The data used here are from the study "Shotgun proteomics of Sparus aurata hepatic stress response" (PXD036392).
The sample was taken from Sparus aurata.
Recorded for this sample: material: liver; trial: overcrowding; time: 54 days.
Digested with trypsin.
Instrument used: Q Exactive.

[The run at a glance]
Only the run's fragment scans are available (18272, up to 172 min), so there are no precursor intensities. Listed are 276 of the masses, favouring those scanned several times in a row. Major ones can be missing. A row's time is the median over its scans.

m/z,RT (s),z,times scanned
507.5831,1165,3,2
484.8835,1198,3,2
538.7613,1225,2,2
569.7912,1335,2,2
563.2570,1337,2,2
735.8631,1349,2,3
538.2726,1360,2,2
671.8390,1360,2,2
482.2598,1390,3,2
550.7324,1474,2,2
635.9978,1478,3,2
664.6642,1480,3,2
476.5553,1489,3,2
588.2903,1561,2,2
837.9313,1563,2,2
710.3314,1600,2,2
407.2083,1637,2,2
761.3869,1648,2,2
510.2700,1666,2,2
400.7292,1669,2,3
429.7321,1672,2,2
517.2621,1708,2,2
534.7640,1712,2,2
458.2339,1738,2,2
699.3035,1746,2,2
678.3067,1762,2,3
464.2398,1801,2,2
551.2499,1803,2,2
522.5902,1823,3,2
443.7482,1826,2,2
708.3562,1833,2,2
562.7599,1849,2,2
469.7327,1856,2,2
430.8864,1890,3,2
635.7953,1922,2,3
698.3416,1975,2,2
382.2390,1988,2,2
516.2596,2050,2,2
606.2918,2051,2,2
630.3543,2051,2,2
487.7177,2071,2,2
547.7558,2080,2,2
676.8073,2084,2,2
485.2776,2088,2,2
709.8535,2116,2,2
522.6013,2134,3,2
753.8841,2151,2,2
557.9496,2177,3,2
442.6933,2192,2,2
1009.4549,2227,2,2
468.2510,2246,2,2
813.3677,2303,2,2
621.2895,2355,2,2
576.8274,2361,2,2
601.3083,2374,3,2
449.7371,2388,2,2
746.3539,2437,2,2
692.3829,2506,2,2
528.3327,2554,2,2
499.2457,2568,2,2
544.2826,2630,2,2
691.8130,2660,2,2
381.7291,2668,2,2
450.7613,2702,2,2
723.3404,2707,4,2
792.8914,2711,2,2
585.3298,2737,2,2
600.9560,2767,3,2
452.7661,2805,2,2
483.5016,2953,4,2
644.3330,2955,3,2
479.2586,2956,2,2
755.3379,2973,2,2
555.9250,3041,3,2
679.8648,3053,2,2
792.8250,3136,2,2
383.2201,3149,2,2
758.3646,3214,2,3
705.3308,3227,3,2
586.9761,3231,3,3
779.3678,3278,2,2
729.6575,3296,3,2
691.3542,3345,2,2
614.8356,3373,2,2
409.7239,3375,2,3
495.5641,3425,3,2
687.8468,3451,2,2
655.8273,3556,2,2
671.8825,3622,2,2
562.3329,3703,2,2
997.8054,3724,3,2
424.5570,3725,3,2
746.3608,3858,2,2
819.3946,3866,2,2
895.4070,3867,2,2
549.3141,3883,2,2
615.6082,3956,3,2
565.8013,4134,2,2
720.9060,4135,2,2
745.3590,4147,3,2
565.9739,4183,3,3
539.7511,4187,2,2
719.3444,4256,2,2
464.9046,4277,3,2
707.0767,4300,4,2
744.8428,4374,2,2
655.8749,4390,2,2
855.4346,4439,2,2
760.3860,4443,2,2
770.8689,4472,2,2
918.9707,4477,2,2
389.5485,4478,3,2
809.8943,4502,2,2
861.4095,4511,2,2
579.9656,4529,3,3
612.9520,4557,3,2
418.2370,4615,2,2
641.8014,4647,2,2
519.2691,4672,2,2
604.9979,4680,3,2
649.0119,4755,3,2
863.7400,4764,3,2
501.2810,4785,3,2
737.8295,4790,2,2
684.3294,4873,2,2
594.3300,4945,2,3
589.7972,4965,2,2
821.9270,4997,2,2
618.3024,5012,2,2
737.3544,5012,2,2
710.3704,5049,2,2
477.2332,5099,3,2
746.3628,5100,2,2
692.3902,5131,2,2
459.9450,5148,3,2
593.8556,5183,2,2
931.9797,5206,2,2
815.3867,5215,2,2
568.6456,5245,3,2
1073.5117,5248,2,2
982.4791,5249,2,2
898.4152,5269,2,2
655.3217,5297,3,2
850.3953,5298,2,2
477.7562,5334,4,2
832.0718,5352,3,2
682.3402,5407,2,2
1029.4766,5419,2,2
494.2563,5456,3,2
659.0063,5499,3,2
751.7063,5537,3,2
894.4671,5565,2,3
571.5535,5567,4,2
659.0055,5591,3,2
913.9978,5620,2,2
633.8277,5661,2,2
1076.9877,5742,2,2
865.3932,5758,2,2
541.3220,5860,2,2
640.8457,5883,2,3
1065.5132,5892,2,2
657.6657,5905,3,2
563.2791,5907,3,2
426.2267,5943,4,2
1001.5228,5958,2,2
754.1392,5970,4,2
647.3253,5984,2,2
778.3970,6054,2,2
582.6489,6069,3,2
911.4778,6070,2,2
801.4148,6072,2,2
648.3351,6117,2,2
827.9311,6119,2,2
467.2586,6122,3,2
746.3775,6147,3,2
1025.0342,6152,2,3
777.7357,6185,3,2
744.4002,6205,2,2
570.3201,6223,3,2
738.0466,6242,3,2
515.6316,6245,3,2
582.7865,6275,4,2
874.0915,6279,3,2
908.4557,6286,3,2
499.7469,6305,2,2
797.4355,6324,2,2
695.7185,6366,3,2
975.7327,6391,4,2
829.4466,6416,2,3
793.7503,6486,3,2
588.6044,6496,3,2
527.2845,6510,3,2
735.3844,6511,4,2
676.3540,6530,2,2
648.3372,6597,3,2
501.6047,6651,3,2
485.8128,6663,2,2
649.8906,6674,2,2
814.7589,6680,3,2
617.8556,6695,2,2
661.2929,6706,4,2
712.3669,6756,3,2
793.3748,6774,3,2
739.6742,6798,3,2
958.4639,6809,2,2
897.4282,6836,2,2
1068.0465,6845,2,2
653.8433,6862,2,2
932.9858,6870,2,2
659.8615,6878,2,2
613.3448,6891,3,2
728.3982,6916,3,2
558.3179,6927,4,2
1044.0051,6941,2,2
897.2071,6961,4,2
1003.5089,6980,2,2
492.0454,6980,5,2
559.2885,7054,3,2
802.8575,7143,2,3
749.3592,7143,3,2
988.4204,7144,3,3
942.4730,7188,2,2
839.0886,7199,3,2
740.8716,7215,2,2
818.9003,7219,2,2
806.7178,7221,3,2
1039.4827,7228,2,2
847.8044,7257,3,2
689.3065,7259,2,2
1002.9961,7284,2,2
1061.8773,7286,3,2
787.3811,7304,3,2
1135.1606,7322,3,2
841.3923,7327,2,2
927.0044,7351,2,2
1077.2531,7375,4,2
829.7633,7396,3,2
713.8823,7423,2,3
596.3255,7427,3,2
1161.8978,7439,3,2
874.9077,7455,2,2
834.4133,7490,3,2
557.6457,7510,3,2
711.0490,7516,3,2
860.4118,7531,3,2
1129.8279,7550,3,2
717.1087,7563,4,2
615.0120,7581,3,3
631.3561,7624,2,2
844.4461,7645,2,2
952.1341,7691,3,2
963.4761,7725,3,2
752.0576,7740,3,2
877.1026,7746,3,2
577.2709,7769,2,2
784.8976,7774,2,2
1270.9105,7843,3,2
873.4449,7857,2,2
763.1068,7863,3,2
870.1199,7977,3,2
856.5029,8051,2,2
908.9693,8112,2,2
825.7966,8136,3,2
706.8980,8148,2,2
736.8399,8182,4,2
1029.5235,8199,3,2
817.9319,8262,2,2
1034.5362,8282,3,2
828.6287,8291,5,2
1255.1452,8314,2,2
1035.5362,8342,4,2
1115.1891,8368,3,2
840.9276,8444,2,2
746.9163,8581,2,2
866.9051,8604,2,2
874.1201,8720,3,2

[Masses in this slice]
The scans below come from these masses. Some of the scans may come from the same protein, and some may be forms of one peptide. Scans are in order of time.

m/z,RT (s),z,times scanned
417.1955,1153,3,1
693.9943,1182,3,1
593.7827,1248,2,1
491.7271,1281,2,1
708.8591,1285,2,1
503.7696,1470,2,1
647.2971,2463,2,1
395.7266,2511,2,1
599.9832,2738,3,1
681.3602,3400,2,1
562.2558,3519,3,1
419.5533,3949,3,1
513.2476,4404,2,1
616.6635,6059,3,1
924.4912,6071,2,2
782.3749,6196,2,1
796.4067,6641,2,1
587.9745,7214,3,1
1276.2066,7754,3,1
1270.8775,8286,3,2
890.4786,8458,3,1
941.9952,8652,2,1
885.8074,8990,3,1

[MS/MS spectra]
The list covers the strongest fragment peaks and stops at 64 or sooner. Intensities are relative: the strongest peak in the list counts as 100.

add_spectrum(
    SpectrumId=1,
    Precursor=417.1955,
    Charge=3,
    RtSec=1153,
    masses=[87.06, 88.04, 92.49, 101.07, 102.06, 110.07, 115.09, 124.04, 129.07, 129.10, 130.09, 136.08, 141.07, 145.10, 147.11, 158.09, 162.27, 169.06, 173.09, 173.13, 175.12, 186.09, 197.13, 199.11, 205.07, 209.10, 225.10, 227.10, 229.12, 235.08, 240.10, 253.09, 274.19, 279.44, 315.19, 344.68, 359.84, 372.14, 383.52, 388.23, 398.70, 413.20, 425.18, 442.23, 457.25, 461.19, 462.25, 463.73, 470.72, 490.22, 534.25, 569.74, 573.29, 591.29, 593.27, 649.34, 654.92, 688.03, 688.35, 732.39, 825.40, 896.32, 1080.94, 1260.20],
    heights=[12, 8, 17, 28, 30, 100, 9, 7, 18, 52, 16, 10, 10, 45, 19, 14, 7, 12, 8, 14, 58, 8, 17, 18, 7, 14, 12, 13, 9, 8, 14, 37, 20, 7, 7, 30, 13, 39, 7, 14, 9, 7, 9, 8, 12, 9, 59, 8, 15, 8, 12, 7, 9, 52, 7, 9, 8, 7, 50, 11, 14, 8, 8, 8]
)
Peptide matches:
1. TAHDHPEGMVR: confident
From: Fetuin B (LOC115591718, A0A671VS13)
Fragment annotation: 88.04 -> Imm-D | 102.06 -> Imm-E | 110.07 -> Imm-H | 145.10 -> a2 | 158.09 -> y1-NH3 | 173.09 -> b2 | 175.12 -> y1 | 199.11 -> internal PE-CO | 209.10 -> internal AH | 225.10 -> internal HD-CO | 227.10 -> internal PE | 253.09 -> internal HD | 274.19 -> y2 | 344.68 -> y6^2 | 359.84 -> y9^3 | 383.52 -> y10^3 | 413.20 -> y7^2 | 425.18 -> b4 | 461.19 -> internal AHDH | 462.25 -> y4 | 470.72 -> y8^2 | 573.29 -> y5-H2O | 591.29 -> y5 | 688.35 -> y6 | 825.40 -> y7

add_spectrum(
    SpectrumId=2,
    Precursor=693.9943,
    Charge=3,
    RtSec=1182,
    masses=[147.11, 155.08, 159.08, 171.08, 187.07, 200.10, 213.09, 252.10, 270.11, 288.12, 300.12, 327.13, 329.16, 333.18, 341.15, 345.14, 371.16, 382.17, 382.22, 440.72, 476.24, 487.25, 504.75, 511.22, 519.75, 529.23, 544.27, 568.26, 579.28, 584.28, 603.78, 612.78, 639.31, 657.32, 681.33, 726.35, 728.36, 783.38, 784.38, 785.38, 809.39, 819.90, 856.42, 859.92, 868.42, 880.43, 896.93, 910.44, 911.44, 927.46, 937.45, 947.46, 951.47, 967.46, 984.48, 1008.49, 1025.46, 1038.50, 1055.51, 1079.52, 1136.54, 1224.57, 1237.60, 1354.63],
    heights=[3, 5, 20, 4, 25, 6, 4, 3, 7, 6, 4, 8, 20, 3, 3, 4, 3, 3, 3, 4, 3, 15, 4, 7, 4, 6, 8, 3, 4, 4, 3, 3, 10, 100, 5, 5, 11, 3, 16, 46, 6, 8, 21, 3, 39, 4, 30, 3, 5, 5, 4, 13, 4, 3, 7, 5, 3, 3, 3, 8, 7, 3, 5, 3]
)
Peptide matches:
1. GETGPAGRP(+15.99)GEAGAAGAP(+15.99)GPGGEK: doubtful
From: Collagen, type I, alpha 1b (COL1A1, A0A671YFV1), if the peptide is right
Fragment annotation: 147.11 -> y1 | 155.08 -> internal GP | 159.08 -> a2 | 171.08 -> internal P(+15.99)G | 187.07 -> b2 | 200.10 -> internal AGA | 270.11 -> b3-H2O | 288.12 -> b3 | 300.12 -> internal P(+15.99)GE | 327.13 -> b4-H2O | 329.16 -> y7^2 | 333.18 -> y3 | 341.15 -> internal PGGE | 345.14 -> b4 | 371.16 -> internal P(+15.99)GEA | 382.17 -> internal P(+15.99)GPGG | 382.22 -> internal PAGR | 487.25 -> y5 | 511.22 -> internal P(+15.99)GPGGE | 544.27 -> y6 | 568.26 -> b13-H2O^2 | 603.78 -> b14-H2O^2 | 612.78 -> b14^2 | 639.31 -> y7-H2O | 657.32 -> y7 | 726.35 -> b8 | 728.36 -> y8 | 784.38 -> y18^2 | 785.38 -> y9 | 819.90 -> y19^2 | 856.42 -> y10 | 859.92 -> y20-NH3^2 | 868.42 -> y20^2 | 896.93 -> y21^2 | 927.46 -> y11 | 947.46 -> y22^2 | 967.46 -> y12-NH3 | 984.48 -> y12 | 1025.46 -> b11 | 1055.51 -> y13 | 1224.57 -> b14 | 1354.63 -> y16

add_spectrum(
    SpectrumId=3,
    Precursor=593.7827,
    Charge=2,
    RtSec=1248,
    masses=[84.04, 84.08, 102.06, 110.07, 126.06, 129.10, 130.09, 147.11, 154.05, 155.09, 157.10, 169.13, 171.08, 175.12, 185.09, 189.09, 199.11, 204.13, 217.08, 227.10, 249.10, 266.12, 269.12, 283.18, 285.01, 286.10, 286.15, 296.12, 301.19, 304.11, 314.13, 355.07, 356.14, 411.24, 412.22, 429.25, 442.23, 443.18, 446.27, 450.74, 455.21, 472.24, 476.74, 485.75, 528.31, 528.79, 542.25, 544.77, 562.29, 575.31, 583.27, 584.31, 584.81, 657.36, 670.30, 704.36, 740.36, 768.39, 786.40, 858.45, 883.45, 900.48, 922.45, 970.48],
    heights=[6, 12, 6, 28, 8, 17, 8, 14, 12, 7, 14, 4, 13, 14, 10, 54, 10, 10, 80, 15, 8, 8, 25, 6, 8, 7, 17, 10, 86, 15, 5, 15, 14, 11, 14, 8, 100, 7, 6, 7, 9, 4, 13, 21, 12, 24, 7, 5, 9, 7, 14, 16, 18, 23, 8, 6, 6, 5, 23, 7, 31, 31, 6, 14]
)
Peptide matches:
1. SESPEEVQPGK: confident
From: Hypoxia up-regulated protein 1 (HYOU1, A0A671VD86)
Fragment annotation: 84.04 -> Imm-E-H2O | 84.08 -> Imm-K-NH3 | 102.06 -> Imm-E | 129.10 -> y1-H2O | 130.09 -> y1-NH3 | 147.11 -> y1 | 157.10 -> internal SP-CO | 185.09 -> internal SP | 189.09 -> a2 | 199.11 -> internal PE-CO | 204.13 -> y2 | 217.08 -> b2 | 227.10 -> internal PE | 283.18 -> y3-H2O | 286.10 -> b3-H2O | 296.12 -> internal ESP-H2O | 301.19 -> y3 | 304.11 -> b3 | 314.13 -> internal ESP | 356.14 -> internal PEE | 411.24 -> y4-H2O | 412.22 -> y4-NH3 | 429.25 -> y4 | 442.23 -> y8^2 | 443.18 -> internal ESPE | 455.21 -> internal PEEV | 476.74 -> y9-H2O^2 | 485.75 -> y9^2 | 528.31 -> y5 | 583.27 -> internal PEEVQ | 657.36 -> y6 | 768.39 -> y7-H2O | 786.40 -> y7 | 883.45 -> y8 | 970.48 -> y9

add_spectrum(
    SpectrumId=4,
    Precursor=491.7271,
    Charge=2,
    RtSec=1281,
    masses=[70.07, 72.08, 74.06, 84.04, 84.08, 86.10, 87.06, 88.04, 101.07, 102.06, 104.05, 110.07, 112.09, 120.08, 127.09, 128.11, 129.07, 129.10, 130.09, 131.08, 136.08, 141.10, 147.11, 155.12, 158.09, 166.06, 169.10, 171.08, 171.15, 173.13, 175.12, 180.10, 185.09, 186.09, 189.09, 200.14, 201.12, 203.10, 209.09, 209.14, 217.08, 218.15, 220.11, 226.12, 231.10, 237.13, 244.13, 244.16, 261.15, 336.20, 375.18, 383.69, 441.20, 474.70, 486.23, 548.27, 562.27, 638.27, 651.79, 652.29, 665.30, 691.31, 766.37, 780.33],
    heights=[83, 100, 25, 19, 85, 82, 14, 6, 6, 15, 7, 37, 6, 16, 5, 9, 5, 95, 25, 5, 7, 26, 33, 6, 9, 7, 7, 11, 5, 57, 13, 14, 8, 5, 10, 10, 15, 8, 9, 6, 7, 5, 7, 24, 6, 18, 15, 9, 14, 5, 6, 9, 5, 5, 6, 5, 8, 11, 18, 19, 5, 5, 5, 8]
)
Peptide matches:
1. TDKDDFNK: fairly confident
From: Thioredoxin (txnb, A0A671UH17)
Fragment annotation: 74.06 -> a1 | 84.08 -> Imm-K-NH3 | 87.06 -> Imm-N | 88.04 -> Imm-D | 120.08 -> Imm-F | 129.10 -> y1-H2O | 130.09 -> y1-NH3 | 147.11 -> y1 | 189.09 -> a2 | 217.08 -> b2 | 244.13 -> y2-NH3 | 261.15 -> y2 | 375.18 -> y6-NH3^2 | 383.69 -> y6^2 | 441.20 -> y7^2 | 638.27 -> y5 | 766.37 -> y6

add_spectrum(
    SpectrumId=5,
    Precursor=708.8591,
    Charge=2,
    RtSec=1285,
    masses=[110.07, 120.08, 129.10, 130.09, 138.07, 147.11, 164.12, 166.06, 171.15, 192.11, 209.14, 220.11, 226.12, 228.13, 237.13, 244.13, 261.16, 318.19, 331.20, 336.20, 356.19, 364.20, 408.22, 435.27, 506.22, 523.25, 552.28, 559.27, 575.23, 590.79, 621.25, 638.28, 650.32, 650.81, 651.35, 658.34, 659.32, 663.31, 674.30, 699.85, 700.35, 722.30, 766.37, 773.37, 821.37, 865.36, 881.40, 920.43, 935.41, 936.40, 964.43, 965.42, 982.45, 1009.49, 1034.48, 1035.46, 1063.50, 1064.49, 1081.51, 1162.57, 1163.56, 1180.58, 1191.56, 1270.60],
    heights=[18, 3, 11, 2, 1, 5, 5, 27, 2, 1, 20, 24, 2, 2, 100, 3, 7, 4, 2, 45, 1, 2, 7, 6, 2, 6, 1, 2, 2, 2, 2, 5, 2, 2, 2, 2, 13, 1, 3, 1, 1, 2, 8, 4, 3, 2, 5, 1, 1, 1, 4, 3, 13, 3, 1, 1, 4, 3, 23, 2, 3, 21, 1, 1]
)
Compared with scan 4, the neutral mass is about 434.26 Da heavier. The peaks in common include scan 4's y1, y2, y5 and y6. Shifted by that mass: that scan's b2 to 651.35 (b6 here).
Peptide matches:
1. VHVVTDKDDFNK: confident
From: Thioredoxin (txnb, A0A671UH17)
Fragment annotation: 110.07 -> Imm-H | 120.08 -> Imm-F | 129.10 -> y1-H2O | 130.09 -> y1-NH3 | 147.11 -> y1 | 209.14 -> a2 | 237.13 -> b2 | 244.13 -> y2-NH3 | 261.16 -> y2 | 318.19 -> b3-H2O | 336.20 -> b3 | 408.22 -> y3 | 435.27 -> b4 | 506.22 -> y4-NH3 | 523.25 -> y4 | 590.79 -> y10^2 | 621.25 -> y5-NH3 | 638.28 -> y5 | 650.32 -> y11-H2O^2 | 650.81 -> y11-NH3^2 | 651.35 -> b6 | 659.32 -> y11^2 | 699.85 -> p-H2O^2 | 700.35 -> p-NH3^2 | 766.37 -> y6 | 881.40 -> y7 | 964.43 -> y8-H2O | 965.42 -> y8-NH3 | 982.45 -> y8 | 1009.49 -> b9 | 1063.50 -> y9-H2O | 1064.49 -> y9-NH3 | 1081.51 -> y9 | 1162.57 -> y10-H2O | 1163.56 -> y10-NH3 | 1180.58 -> y10 | 1270.60 -> b11
Probably co-isolated: VQQVVSDGDTQSR (2+, m/z 709.85): 228.13 -> b2 | 356.19 -> b3 | 663.31 -> y6 | 865.36 -> y8 | 1191.56 -> y11

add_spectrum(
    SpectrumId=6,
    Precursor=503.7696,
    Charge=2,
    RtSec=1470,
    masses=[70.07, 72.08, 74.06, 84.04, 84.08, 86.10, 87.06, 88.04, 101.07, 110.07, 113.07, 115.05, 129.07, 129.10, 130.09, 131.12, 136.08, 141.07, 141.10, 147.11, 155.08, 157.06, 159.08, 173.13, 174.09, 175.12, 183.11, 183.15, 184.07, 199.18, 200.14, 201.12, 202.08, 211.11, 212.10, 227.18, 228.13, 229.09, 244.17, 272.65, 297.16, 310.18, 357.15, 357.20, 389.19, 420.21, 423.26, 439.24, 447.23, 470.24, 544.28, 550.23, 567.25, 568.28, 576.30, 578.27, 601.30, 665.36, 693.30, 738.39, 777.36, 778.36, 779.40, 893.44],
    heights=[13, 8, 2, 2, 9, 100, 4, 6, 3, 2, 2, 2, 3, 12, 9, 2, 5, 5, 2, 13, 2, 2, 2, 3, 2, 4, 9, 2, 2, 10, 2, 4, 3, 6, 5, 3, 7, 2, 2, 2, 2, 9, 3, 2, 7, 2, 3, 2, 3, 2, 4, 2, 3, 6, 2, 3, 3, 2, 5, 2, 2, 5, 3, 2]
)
Peptide matches:
1. LNNNQLYK: confident
From: Microsomal triglyceride transfer protein (MTTP, A0A671WSY9)
Fragment annotation: 84.04 -> Imm-Q-NH3 | 84.08 -> Imm-K-NH3 | 86.10 -> Imm-L/I | 87.06 -> Imm-N | 101.07 -> Imm-Q | 129.10 -> y1-H2O | 130.09 -> y1-NH3 | 136.08 -> Imm-Y | 147.11 -> y1 | 200.14 -> a2 | 211.11 -> b2-NH3 | 228.13 -> b2 | 229.09 -> internal NN | 310.18 -> y2 | 357.15 -> internal NNQ | 423.26 -> y3 | 447.23 -> y7^2 | 470.24 -> internal NNQL | 567.25 -> b5-NH3 | 665.36 -> y5 | 779.40 -> y6 | 893.44 -> y7

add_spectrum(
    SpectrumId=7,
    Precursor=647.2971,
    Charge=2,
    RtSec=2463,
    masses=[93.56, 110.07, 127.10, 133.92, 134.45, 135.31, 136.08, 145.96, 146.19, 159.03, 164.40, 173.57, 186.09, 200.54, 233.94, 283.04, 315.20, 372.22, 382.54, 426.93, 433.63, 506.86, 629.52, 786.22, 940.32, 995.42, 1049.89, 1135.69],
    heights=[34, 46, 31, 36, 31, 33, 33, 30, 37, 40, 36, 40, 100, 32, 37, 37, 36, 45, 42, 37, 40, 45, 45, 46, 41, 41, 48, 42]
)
Peptide matches:
1. ANLDC(+57.02)NFSGPAK: fairly confident
From: Filamin A (flna, A0A671TL89)
Fragment annotation: 186.09 -> b2 | 315.20 -> y3 | 372.22 -> y4 | 995.42 -> y9

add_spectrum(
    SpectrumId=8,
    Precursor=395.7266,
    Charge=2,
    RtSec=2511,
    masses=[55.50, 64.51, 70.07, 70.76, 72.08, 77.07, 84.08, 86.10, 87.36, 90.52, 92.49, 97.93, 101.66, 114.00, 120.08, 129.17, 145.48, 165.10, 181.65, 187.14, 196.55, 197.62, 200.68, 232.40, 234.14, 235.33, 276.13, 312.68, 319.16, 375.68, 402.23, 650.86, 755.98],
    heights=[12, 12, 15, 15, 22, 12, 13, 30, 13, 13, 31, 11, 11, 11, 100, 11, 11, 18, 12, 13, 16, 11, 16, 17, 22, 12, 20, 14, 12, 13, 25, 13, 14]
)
Peptide matches:
1. FQLPASK: fairly confident
From: Microsomal triglyceride transfer protein (MTTP, A0A671WSY9)
Fragment annotation: 70.07 -> Imm-P | 84.08 -> Imm-K-NH3 | 86.10 -> Imm-L/I | 120.08 -> Imm-F | 234.14 -> y2 | 276.13 -> b2 | 402.23 -> y4

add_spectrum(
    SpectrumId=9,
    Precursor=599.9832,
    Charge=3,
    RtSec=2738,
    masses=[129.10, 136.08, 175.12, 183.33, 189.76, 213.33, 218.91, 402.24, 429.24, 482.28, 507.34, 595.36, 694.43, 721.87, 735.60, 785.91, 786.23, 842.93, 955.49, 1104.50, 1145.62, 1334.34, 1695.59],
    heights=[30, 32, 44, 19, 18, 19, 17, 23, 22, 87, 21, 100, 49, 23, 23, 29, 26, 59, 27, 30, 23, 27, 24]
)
Peptide matches:
1. INQDRQEGYVLGLHR: confident
From: Fetuin B (LOC115591718, A0A671VS13)
Fragment annotation: 136.08 -> Imm-Y | 175.12 -> y1 | 482.28 -> y4 | 595.36 -> y5 | 694.43 -> y6 | 721.87 -> y12^2 | 785.91 -> y13^2 | 842.93 -> y14^2 | 1104.50 -> b9

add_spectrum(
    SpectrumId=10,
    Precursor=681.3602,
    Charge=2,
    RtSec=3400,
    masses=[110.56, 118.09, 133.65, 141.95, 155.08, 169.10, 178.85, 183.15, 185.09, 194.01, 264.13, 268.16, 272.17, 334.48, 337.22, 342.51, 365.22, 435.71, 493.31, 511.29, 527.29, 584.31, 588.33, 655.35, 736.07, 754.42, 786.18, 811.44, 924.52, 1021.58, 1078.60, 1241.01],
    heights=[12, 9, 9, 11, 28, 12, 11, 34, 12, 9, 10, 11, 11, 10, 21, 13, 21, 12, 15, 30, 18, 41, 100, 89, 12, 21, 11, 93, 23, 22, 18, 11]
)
Peptide matches:
1. GEPGPLGVAGPTGPR: confident
From: Collagen, type I, alpha 1b (COL1A1, A0A671YFV1)
Fragment annotation: 155.08 -> internal PG | 268.16 -> internal GPL | 272.17 -> y2 | 365.22 -> internal PGPL | 511.29 -> y11^2 | 527.29 -> y5 | 584.31 -> y6 | 588.33 -> y13^2 | 655.35 -> y7 | 754.42 -> y8 | 811.44 -> y9 | 924.52 -> y10 | 1021.58 -> y11 | 1078.60 -> y12

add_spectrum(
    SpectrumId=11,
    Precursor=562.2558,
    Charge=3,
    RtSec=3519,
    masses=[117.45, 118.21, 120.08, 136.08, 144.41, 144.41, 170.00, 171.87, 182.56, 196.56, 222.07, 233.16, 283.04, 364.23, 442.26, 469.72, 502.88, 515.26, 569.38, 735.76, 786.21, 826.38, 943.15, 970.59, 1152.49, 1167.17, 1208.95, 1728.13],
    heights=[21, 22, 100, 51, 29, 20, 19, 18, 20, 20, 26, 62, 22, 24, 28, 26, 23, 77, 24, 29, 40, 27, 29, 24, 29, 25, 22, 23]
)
Peptide matches:
1. FLYAC(+57.02)GFSSHPNER: tentative
From: Microsomal triglyceride transfer protein (MTTP, A0A671WSY9), if the peptide is right
Fragment annotation: 120.08 -> Imm-F | 136.08 -> Imm-Y | 233.16 -> a2 | 515.26 -> y4 | 826.38 -> y7 | 1152.49 -> b10-H2O

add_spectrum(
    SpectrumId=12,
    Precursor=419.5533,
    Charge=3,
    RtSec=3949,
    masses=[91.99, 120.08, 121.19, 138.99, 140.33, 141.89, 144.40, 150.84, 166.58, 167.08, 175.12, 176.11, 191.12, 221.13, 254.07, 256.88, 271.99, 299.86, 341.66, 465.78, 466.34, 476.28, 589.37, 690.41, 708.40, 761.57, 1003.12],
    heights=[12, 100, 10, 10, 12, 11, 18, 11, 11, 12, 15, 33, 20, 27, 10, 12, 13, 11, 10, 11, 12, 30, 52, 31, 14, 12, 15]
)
Peptide matches: unassigned

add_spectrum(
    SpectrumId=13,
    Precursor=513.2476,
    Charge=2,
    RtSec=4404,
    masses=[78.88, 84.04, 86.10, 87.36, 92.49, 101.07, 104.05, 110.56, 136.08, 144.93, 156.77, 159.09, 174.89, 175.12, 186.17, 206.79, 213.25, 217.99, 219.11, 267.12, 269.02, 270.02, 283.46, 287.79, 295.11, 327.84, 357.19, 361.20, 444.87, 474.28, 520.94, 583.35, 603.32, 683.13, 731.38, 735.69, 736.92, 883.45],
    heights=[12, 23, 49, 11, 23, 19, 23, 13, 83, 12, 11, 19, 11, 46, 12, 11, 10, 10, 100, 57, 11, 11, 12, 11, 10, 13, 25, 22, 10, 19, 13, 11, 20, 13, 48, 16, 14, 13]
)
Peptide matches:
1. YMQELWR: confident
From: Ribosomal protein L15 (RPL15, A0A671W7R3)
Fragment annotation: 84.04 -> Imm-E-H2O | 86.10 -> Imm-L/I | 101.07 -> Imm-Q | 104.05 -> Imm-M | 136.08 -> Imm-Y | 159.09 -> Imm-W | 175.12 -> y1 | 267.12 -> a2 | 295.11 -> b2 | 357.19 -> y5-H2O^2 | 361.20 -> y2 | 474.28 -> y3 | 603.32 -> y4 | 731.38 -> y5

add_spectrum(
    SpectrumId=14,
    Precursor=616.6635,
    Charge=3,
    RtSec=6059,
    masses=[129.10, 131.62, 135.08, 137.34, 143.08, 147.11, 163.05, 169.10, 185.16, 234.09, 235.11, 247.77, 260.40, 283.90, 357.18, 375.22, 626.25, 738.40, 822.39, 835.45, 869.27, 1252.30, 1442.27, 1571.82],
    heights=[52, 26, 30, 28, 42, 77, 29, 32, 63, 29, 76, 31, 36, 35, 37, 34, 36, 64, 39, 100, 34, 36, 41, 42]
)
Peptide matches:
1. AAAADVILSSNPSYIEVK: fairly confident
From: Microsomal triglyceride transfer protein (MTTP, A0A671WSY9)
Fragment annotation: 129.10 -> y1-H2O | 143.08 -> b2 | 147.11 -> y1 | 357.18 -> internal AADV | 375.22 -> y3 | 738.40 -> y6 | 835.45 -> y7

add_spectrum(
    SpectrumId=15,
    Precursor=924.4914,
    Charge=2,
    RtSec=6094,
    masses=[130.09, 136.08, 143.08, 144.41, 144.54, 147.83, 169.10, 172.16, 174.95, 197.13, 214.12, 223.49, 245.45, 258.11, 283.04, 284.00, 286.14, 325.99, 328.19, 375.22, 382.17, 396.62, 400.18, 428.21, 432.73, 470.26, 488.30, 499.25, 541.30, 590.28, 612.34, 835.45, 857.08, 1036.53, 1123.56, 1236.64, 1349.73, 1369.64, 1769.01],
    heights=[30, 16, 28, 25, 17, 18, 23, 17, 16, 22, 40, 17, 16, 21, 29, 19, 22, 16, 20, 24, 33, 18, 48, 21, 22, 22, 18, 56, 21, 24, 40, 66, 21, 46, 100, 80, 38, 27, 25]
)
The same neutral mass as scan 14, at another charge. Shared peaks include scan 14's b2, y3 and y7.
Peptide matches:
1. AAAADVILSSNPSYIEVK: confident
From: Microsomal triglyceride transfer protein (MTTP, A0A671WSY9)
Fragment annotation: 130.09 -> y1-NH3 | 136.08 -> Imm-Y | 143.08 -> b2 | 214.12 -> b3 | 258.11 -> internal AAD | 286.14 -> internal ADV | 328.19 -> internal DVI | 375.22 -> y3 | 382.17 -> b5-H2O | 400.18 -> b5 | 488.30 -> y4 | 499.25 -> b6 | 590.28 -> internal PSYIE | 612.34 -> b7 | 835.45 -> y7 | 1036.53 -> y9 | 1123.56 -> y10 | 1236.64 -> y11 | 1349.73 -> y12

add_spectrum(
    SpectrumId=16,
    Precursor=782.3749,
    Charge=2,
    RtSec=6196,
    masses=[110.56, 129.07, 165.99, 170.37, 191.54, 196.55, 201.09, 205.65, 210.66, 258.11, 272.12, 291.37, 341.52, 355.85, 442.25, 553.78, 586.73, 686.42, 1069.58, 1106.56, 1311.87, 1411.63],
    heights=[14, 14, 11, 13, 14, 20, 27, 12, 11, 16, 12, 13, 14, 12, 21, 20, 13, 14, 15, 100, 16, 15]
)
Peptide matches:
1. AEAGEPAEFSIWTR: tentative
From: Filamin A (flna, A0A671TL89), if the peptide is right
Fragment annotation: 201.09 -> b2 | 258.11 -> internal EAG | 272.12 -> b3 | 553.78 -> y9^2 | 1106.56 -> y9

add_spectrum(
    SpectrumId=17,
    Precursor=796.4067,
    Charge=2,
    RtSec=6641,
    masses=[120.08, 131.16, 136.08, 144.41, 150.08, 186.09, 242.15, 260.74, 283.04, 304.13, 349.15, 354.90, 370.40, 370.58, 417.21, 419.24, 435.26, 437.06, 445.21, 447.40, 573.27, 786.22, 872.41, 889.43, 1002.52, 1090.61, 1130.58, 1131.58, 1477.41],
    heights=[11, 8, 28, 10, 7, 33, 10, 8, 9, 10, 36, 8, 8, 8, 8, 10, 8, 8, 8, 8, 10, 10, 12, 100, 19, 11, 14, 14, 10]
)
Peptide matches:
1. ANYLQLPVNC(+57.02)PFR: confident
From: Catalase (CAT, M9P0A8)
Fragment annotation: 120.08 -> Imm-F | 136.08 -> Imm-Y | 186.09 -> b2 | 242.15 -> internal LQ | 349.15 -> b3 | 419.24 -> y3 | 445.21 -> b4-NH3 | 573.27 -> b5-NH3 | 872.41 -> y7-NH3 | 889.43 -> y7 | 1002.52 -> y8 | 1130.58 -> y9 | 1131.58 -> y9+i

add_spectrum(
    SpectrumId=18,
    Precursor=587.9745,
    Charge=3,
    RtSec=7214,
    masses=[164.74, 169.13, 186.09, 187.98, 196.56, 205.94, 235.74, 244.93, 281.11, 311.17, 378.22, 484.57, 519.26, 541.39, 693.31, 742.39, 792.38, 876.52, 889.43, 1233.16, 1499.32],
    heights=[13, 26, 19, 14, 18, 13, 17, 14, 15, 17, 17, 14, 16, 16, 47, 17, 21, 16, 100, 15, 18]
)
Peptide matches:
1. LGANYLQLPVNC(+57.02)PFR: fairly confident
From: Catalase (CAT, M9P0A8)
Fragment annotation: 186.09 -> internal AN | 311.17 -> internal PVN | 519.26 -> b5 | 693.31 -> y5 | 742.39 -> b7-H2O | 792.38 -> y6 | 889.43 -> y7

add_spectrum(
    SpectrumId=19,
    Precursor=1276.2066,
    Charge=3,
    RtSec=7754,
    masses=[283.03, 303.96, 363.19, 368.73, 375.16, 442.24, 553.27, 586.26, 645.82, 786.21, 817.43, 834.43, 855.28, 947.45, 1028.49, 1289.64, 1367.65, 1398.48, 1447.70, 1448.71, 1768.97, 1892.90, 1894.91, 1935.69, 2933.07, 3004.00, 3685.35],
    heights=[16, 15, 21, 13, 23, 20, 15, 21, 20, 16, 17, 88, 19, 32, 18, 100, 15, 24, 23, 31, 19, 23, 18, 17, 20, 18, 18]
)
Peptide matches:
1. DGPM(+15.99)C(+57.02)MFDNQGGAPNYYPNSFSAPETQPQFVESK: doubtful
2. DGPMC(+57.02)M(+15.99)FDNQGGAPNYYPNSFSAPETQPQFVESK: doubtful
From: Catalase (CAT, M9P0A8), if the peptide is right
Fragment annotation under the best match: 363.19 -> y3 | 375.16 -> internal PNY | 834.43 -> y7 | 855.28 -> b7 | 1028.49 -> y18^2 | 1289.64 -> y11 | 1447.70 -> y13 | 1448.71 -> y13+i | 1892.90 -> y17

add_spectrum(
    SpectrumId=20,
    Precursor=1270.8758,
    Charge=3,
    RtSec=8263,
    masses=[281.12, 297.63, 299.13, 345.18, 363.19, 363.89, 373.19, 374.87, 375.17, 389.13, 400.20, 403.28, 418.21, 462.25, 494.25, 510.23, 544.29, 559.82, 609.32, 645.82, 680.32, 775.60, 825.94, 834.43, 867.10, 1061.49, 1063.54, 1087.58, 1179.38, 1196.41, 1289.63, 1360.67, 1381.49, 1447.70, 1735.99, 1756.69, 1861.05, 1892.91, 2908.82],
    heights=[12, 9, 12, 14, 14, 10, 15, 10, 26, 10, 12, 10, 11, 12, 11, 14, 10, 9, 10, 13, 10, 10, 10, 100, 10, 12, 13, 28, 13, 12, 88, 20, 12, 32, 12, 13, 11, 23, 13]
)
Peptide matches:
1. DGPMC(+57.02)MFDNQGGAPNYYPNSFSAPETQPQFVESK: fairly confident
From: Catalase (CAT, M9P0A8)
Fragment annotation: 281.12 -> internal PNS-H2O | 299.13 -> internal PNS | 345.18 -> y3-H2O | 363.19 -> y3 | 373.19 -> internal PQF | 375.17 -> internal PNY | 389.13 -> internal PMC(+57.02) | 462.25 -> y4 | 609.32 -> y5 | 834.43 -> y7 | 1063.54 -> y9 | 1179.38 -> b10-NH3 | 1196.41 -> b10 | 1289.63 -> y11 | 1360.67 -> y12 | 1381.49 -> b13 | 1447.70 -> y13 | 1892.91 -> y17

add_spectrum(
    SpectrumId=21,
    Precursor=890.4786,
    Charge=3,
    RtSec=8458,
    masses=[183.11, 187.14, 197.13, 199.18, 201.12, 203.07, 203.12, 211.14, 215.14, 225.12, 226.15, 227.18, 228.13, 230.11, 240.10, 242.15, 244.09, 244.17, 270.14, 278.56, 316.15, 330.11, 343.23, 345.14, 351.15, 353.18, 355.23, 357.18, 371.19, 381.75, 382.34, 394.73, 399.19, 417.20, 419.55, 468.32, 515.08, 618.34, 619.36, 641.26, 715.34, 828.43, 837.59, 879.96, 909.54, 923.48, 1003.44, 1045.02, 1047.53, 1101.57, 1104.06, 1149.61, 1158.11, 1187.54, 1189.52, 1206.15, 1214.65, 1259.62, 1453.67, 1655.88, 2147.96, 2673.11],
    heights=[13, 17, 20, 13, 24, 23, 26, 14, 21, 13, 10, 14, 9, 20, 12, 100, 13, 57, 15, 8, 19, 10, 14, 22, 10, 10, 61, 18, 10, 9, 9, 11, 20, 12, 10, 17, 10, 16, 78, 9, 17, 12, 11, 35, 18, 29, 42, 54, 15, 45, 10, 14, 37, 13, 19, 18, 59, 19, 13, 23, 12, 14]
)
Peptide matches:
1. LQLLINESPVRFPGLEEDAPLYR: fairly confident
From: Multiple inositol polyphosphate phosphatase 1 (MINPP1, A0A671XJ46)
Fragment annotation: 197.13 -> internal PV | 199.18 -> internal LL-CO | 211.14 -> internal PL | 225.12 -> b2-NH3 | 227.18 -> internal LL | 228.13 -> internal IN | 242.15 -> b2 | 244.09 -> internal NE | 355.23 -> b3 | 357.18 -> internal INE | 468.32 -> b4 | 619.36 -> y5 | 879.96 -> y15^2 | 923.48 -> y16^2 | 1045.02 -> y18^2 | 1101.57 -> y19^2 | 1158.11 -> y20^2 | 1214.65 -> y21^2 | 1259.62 -> y11

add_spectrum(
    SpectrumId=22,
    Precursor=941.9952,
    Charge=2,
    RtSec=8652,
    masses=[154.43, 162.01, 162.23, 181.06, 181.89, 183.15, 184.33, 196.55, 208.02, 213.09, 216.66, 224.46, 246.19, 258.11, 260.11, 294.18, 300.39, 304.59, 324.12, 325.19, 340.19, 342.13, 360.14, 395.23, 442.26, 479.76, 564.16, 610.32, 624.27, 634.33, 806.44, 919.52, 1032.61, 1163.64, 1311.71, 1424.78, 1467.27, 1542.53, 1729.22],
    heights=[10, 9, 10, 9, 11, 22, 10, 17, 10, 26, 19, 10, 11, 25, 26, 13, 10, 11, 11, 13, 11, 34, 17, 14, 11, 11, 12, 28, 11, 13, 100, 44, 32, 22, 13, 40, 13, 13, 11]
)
Peptide matches:
1. LAMQEFMILPVGASTFK: fairly confident
From: a variant or close relative of phosphopyruvate hydratase (ENO1, A0A671TRG5)
Fragment annotation: 294.18 -> y2 | 325.19 -> internal PVGA | 395.23 -> y3 | 610.32 -> y6 | 806.44 -> y8 | 919.52 -> y9 | 1032.61 -> y10 | 1163.64 -> y11

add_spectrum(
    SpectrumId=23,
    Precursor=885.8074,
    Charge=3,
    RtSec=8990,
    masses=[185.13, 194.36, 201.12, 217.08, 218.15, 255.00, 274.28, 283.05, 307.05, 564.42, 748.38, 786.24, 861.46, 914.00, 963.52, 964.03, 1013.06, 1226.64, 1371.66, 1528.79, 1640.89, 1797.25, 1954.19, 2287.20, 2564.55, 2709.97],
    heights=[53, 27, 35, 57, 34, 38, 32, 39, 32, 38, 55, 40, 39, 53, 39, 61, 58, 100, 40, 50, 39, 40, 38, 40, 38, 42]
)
Peptide matches:
1. ALSEETVVSVLSTLHEVLGSSLDAAK: fairly confident
From: Catenin delta 1 (CTNND1, A0A671YXH2)
Fragment annotation: 185.13 -> b2 | 201.12 -> y2-NH3 | 217.08 -> internal SE | 218.15 -> y2 | 748.38 -> y8 | 861.46 -> y9 | 914.00 -> y18^2 | 1013.06 -> y20^2 | 1226.64 -> y12 | 1640.89 -> y16

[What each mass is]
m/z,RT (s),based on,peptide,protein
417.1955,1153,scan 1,TAHDHPEGMVR,Fetuin B (A0A671VS13)
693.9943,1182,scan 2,GETGPAGRP(+15.99)GEAGAAGAP(+15.99)GPGGEK (only a guess),"COL1A1, if the peptide is right"
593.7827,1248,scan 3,SESPEEVQPGK,HYOU1
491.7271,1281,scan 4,TDKDDFNK,txnb
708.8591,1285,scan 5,VHVVTDKDDFNK,txnb
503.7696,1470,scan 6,LNNNQLYK,MTTP
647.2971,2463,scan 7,ANLDC(+57.02)NFSGPAK,flna
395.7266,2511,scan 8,FQLPASK,MTTP
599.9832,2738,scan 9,INQDRQEGYVLGLHR,Fetuin B (A0A671VS13)
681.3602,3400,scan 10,GEPGPLGVAGPTGPR,COL1A1
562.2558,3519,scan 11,FLYAC(+57.02)GFSSHPNER (uncertain),"MTTP, if the peptide is right"
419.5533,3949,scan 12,not assigned,-
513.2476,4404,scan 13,YMQELWR,RPL15
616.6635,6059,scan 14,AAAADVILSSNPSYIEVK,MTTP
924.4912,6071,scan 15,AAAADVILSSNPSYIEVK,MTTP
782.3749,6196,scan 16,AEAGEPAEFSIWTR (uncertain),"flna, if the peptide is right"
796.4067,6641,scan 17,ANYLQLPVNC(+57.02)PFR,CAT
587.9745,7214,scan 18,LGANYLQLPVNC(+57.02)PFR,CAT
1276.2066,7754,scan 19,DGPM(+15.99)C(+57.02)MFDNQGGAPNYYPNSFSAPETQPQFVESK (only a guess),"CAT, if the peptide is right"
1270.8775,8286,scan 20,DGPMC(+57.02)MFDNQGGAPNYYPNSFSAPETQPQFVESK,CAT
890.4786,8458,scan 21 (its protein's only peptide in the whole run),LQLLINESPVRFPGLEEDAPLYR,MINPP1 (rests on one peptide)
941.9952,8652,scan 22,LAMQEFMILPVGASTFK,a variant or close relative of ENO1
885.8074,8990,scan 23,ALSEETVVSVLSTLHEVLGSSLDAAK,CTNND1

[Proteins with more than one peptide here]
- Scans 1 and 9: 2 peptides of Fetuin B (LOC115591718, A0A671VS13). These scans cover residues 132-146 and 503-513 of its 592 residues.
- Scans 4 and 5: 2 peptides of Thioredoxin (txnb, A0A671UH17). These scans cover residues 3-14 of its 108 residues.
- Scans 6, 8, 14 and 15: 3 peptides of Microsomal triglyceride transfer protein (MTTP, A0A671WSY9). These scans cover residues 34-41, 547-564 and 591-597 of its 893 residues. Scan 11 may belong here too.
- Scans 17, 18 and 20: 3 peptides of Catalase (CAT, M9P0A8). These scans cover residues 366-380 and 389-422 of its 529 residues. Scan 19 may belong here too.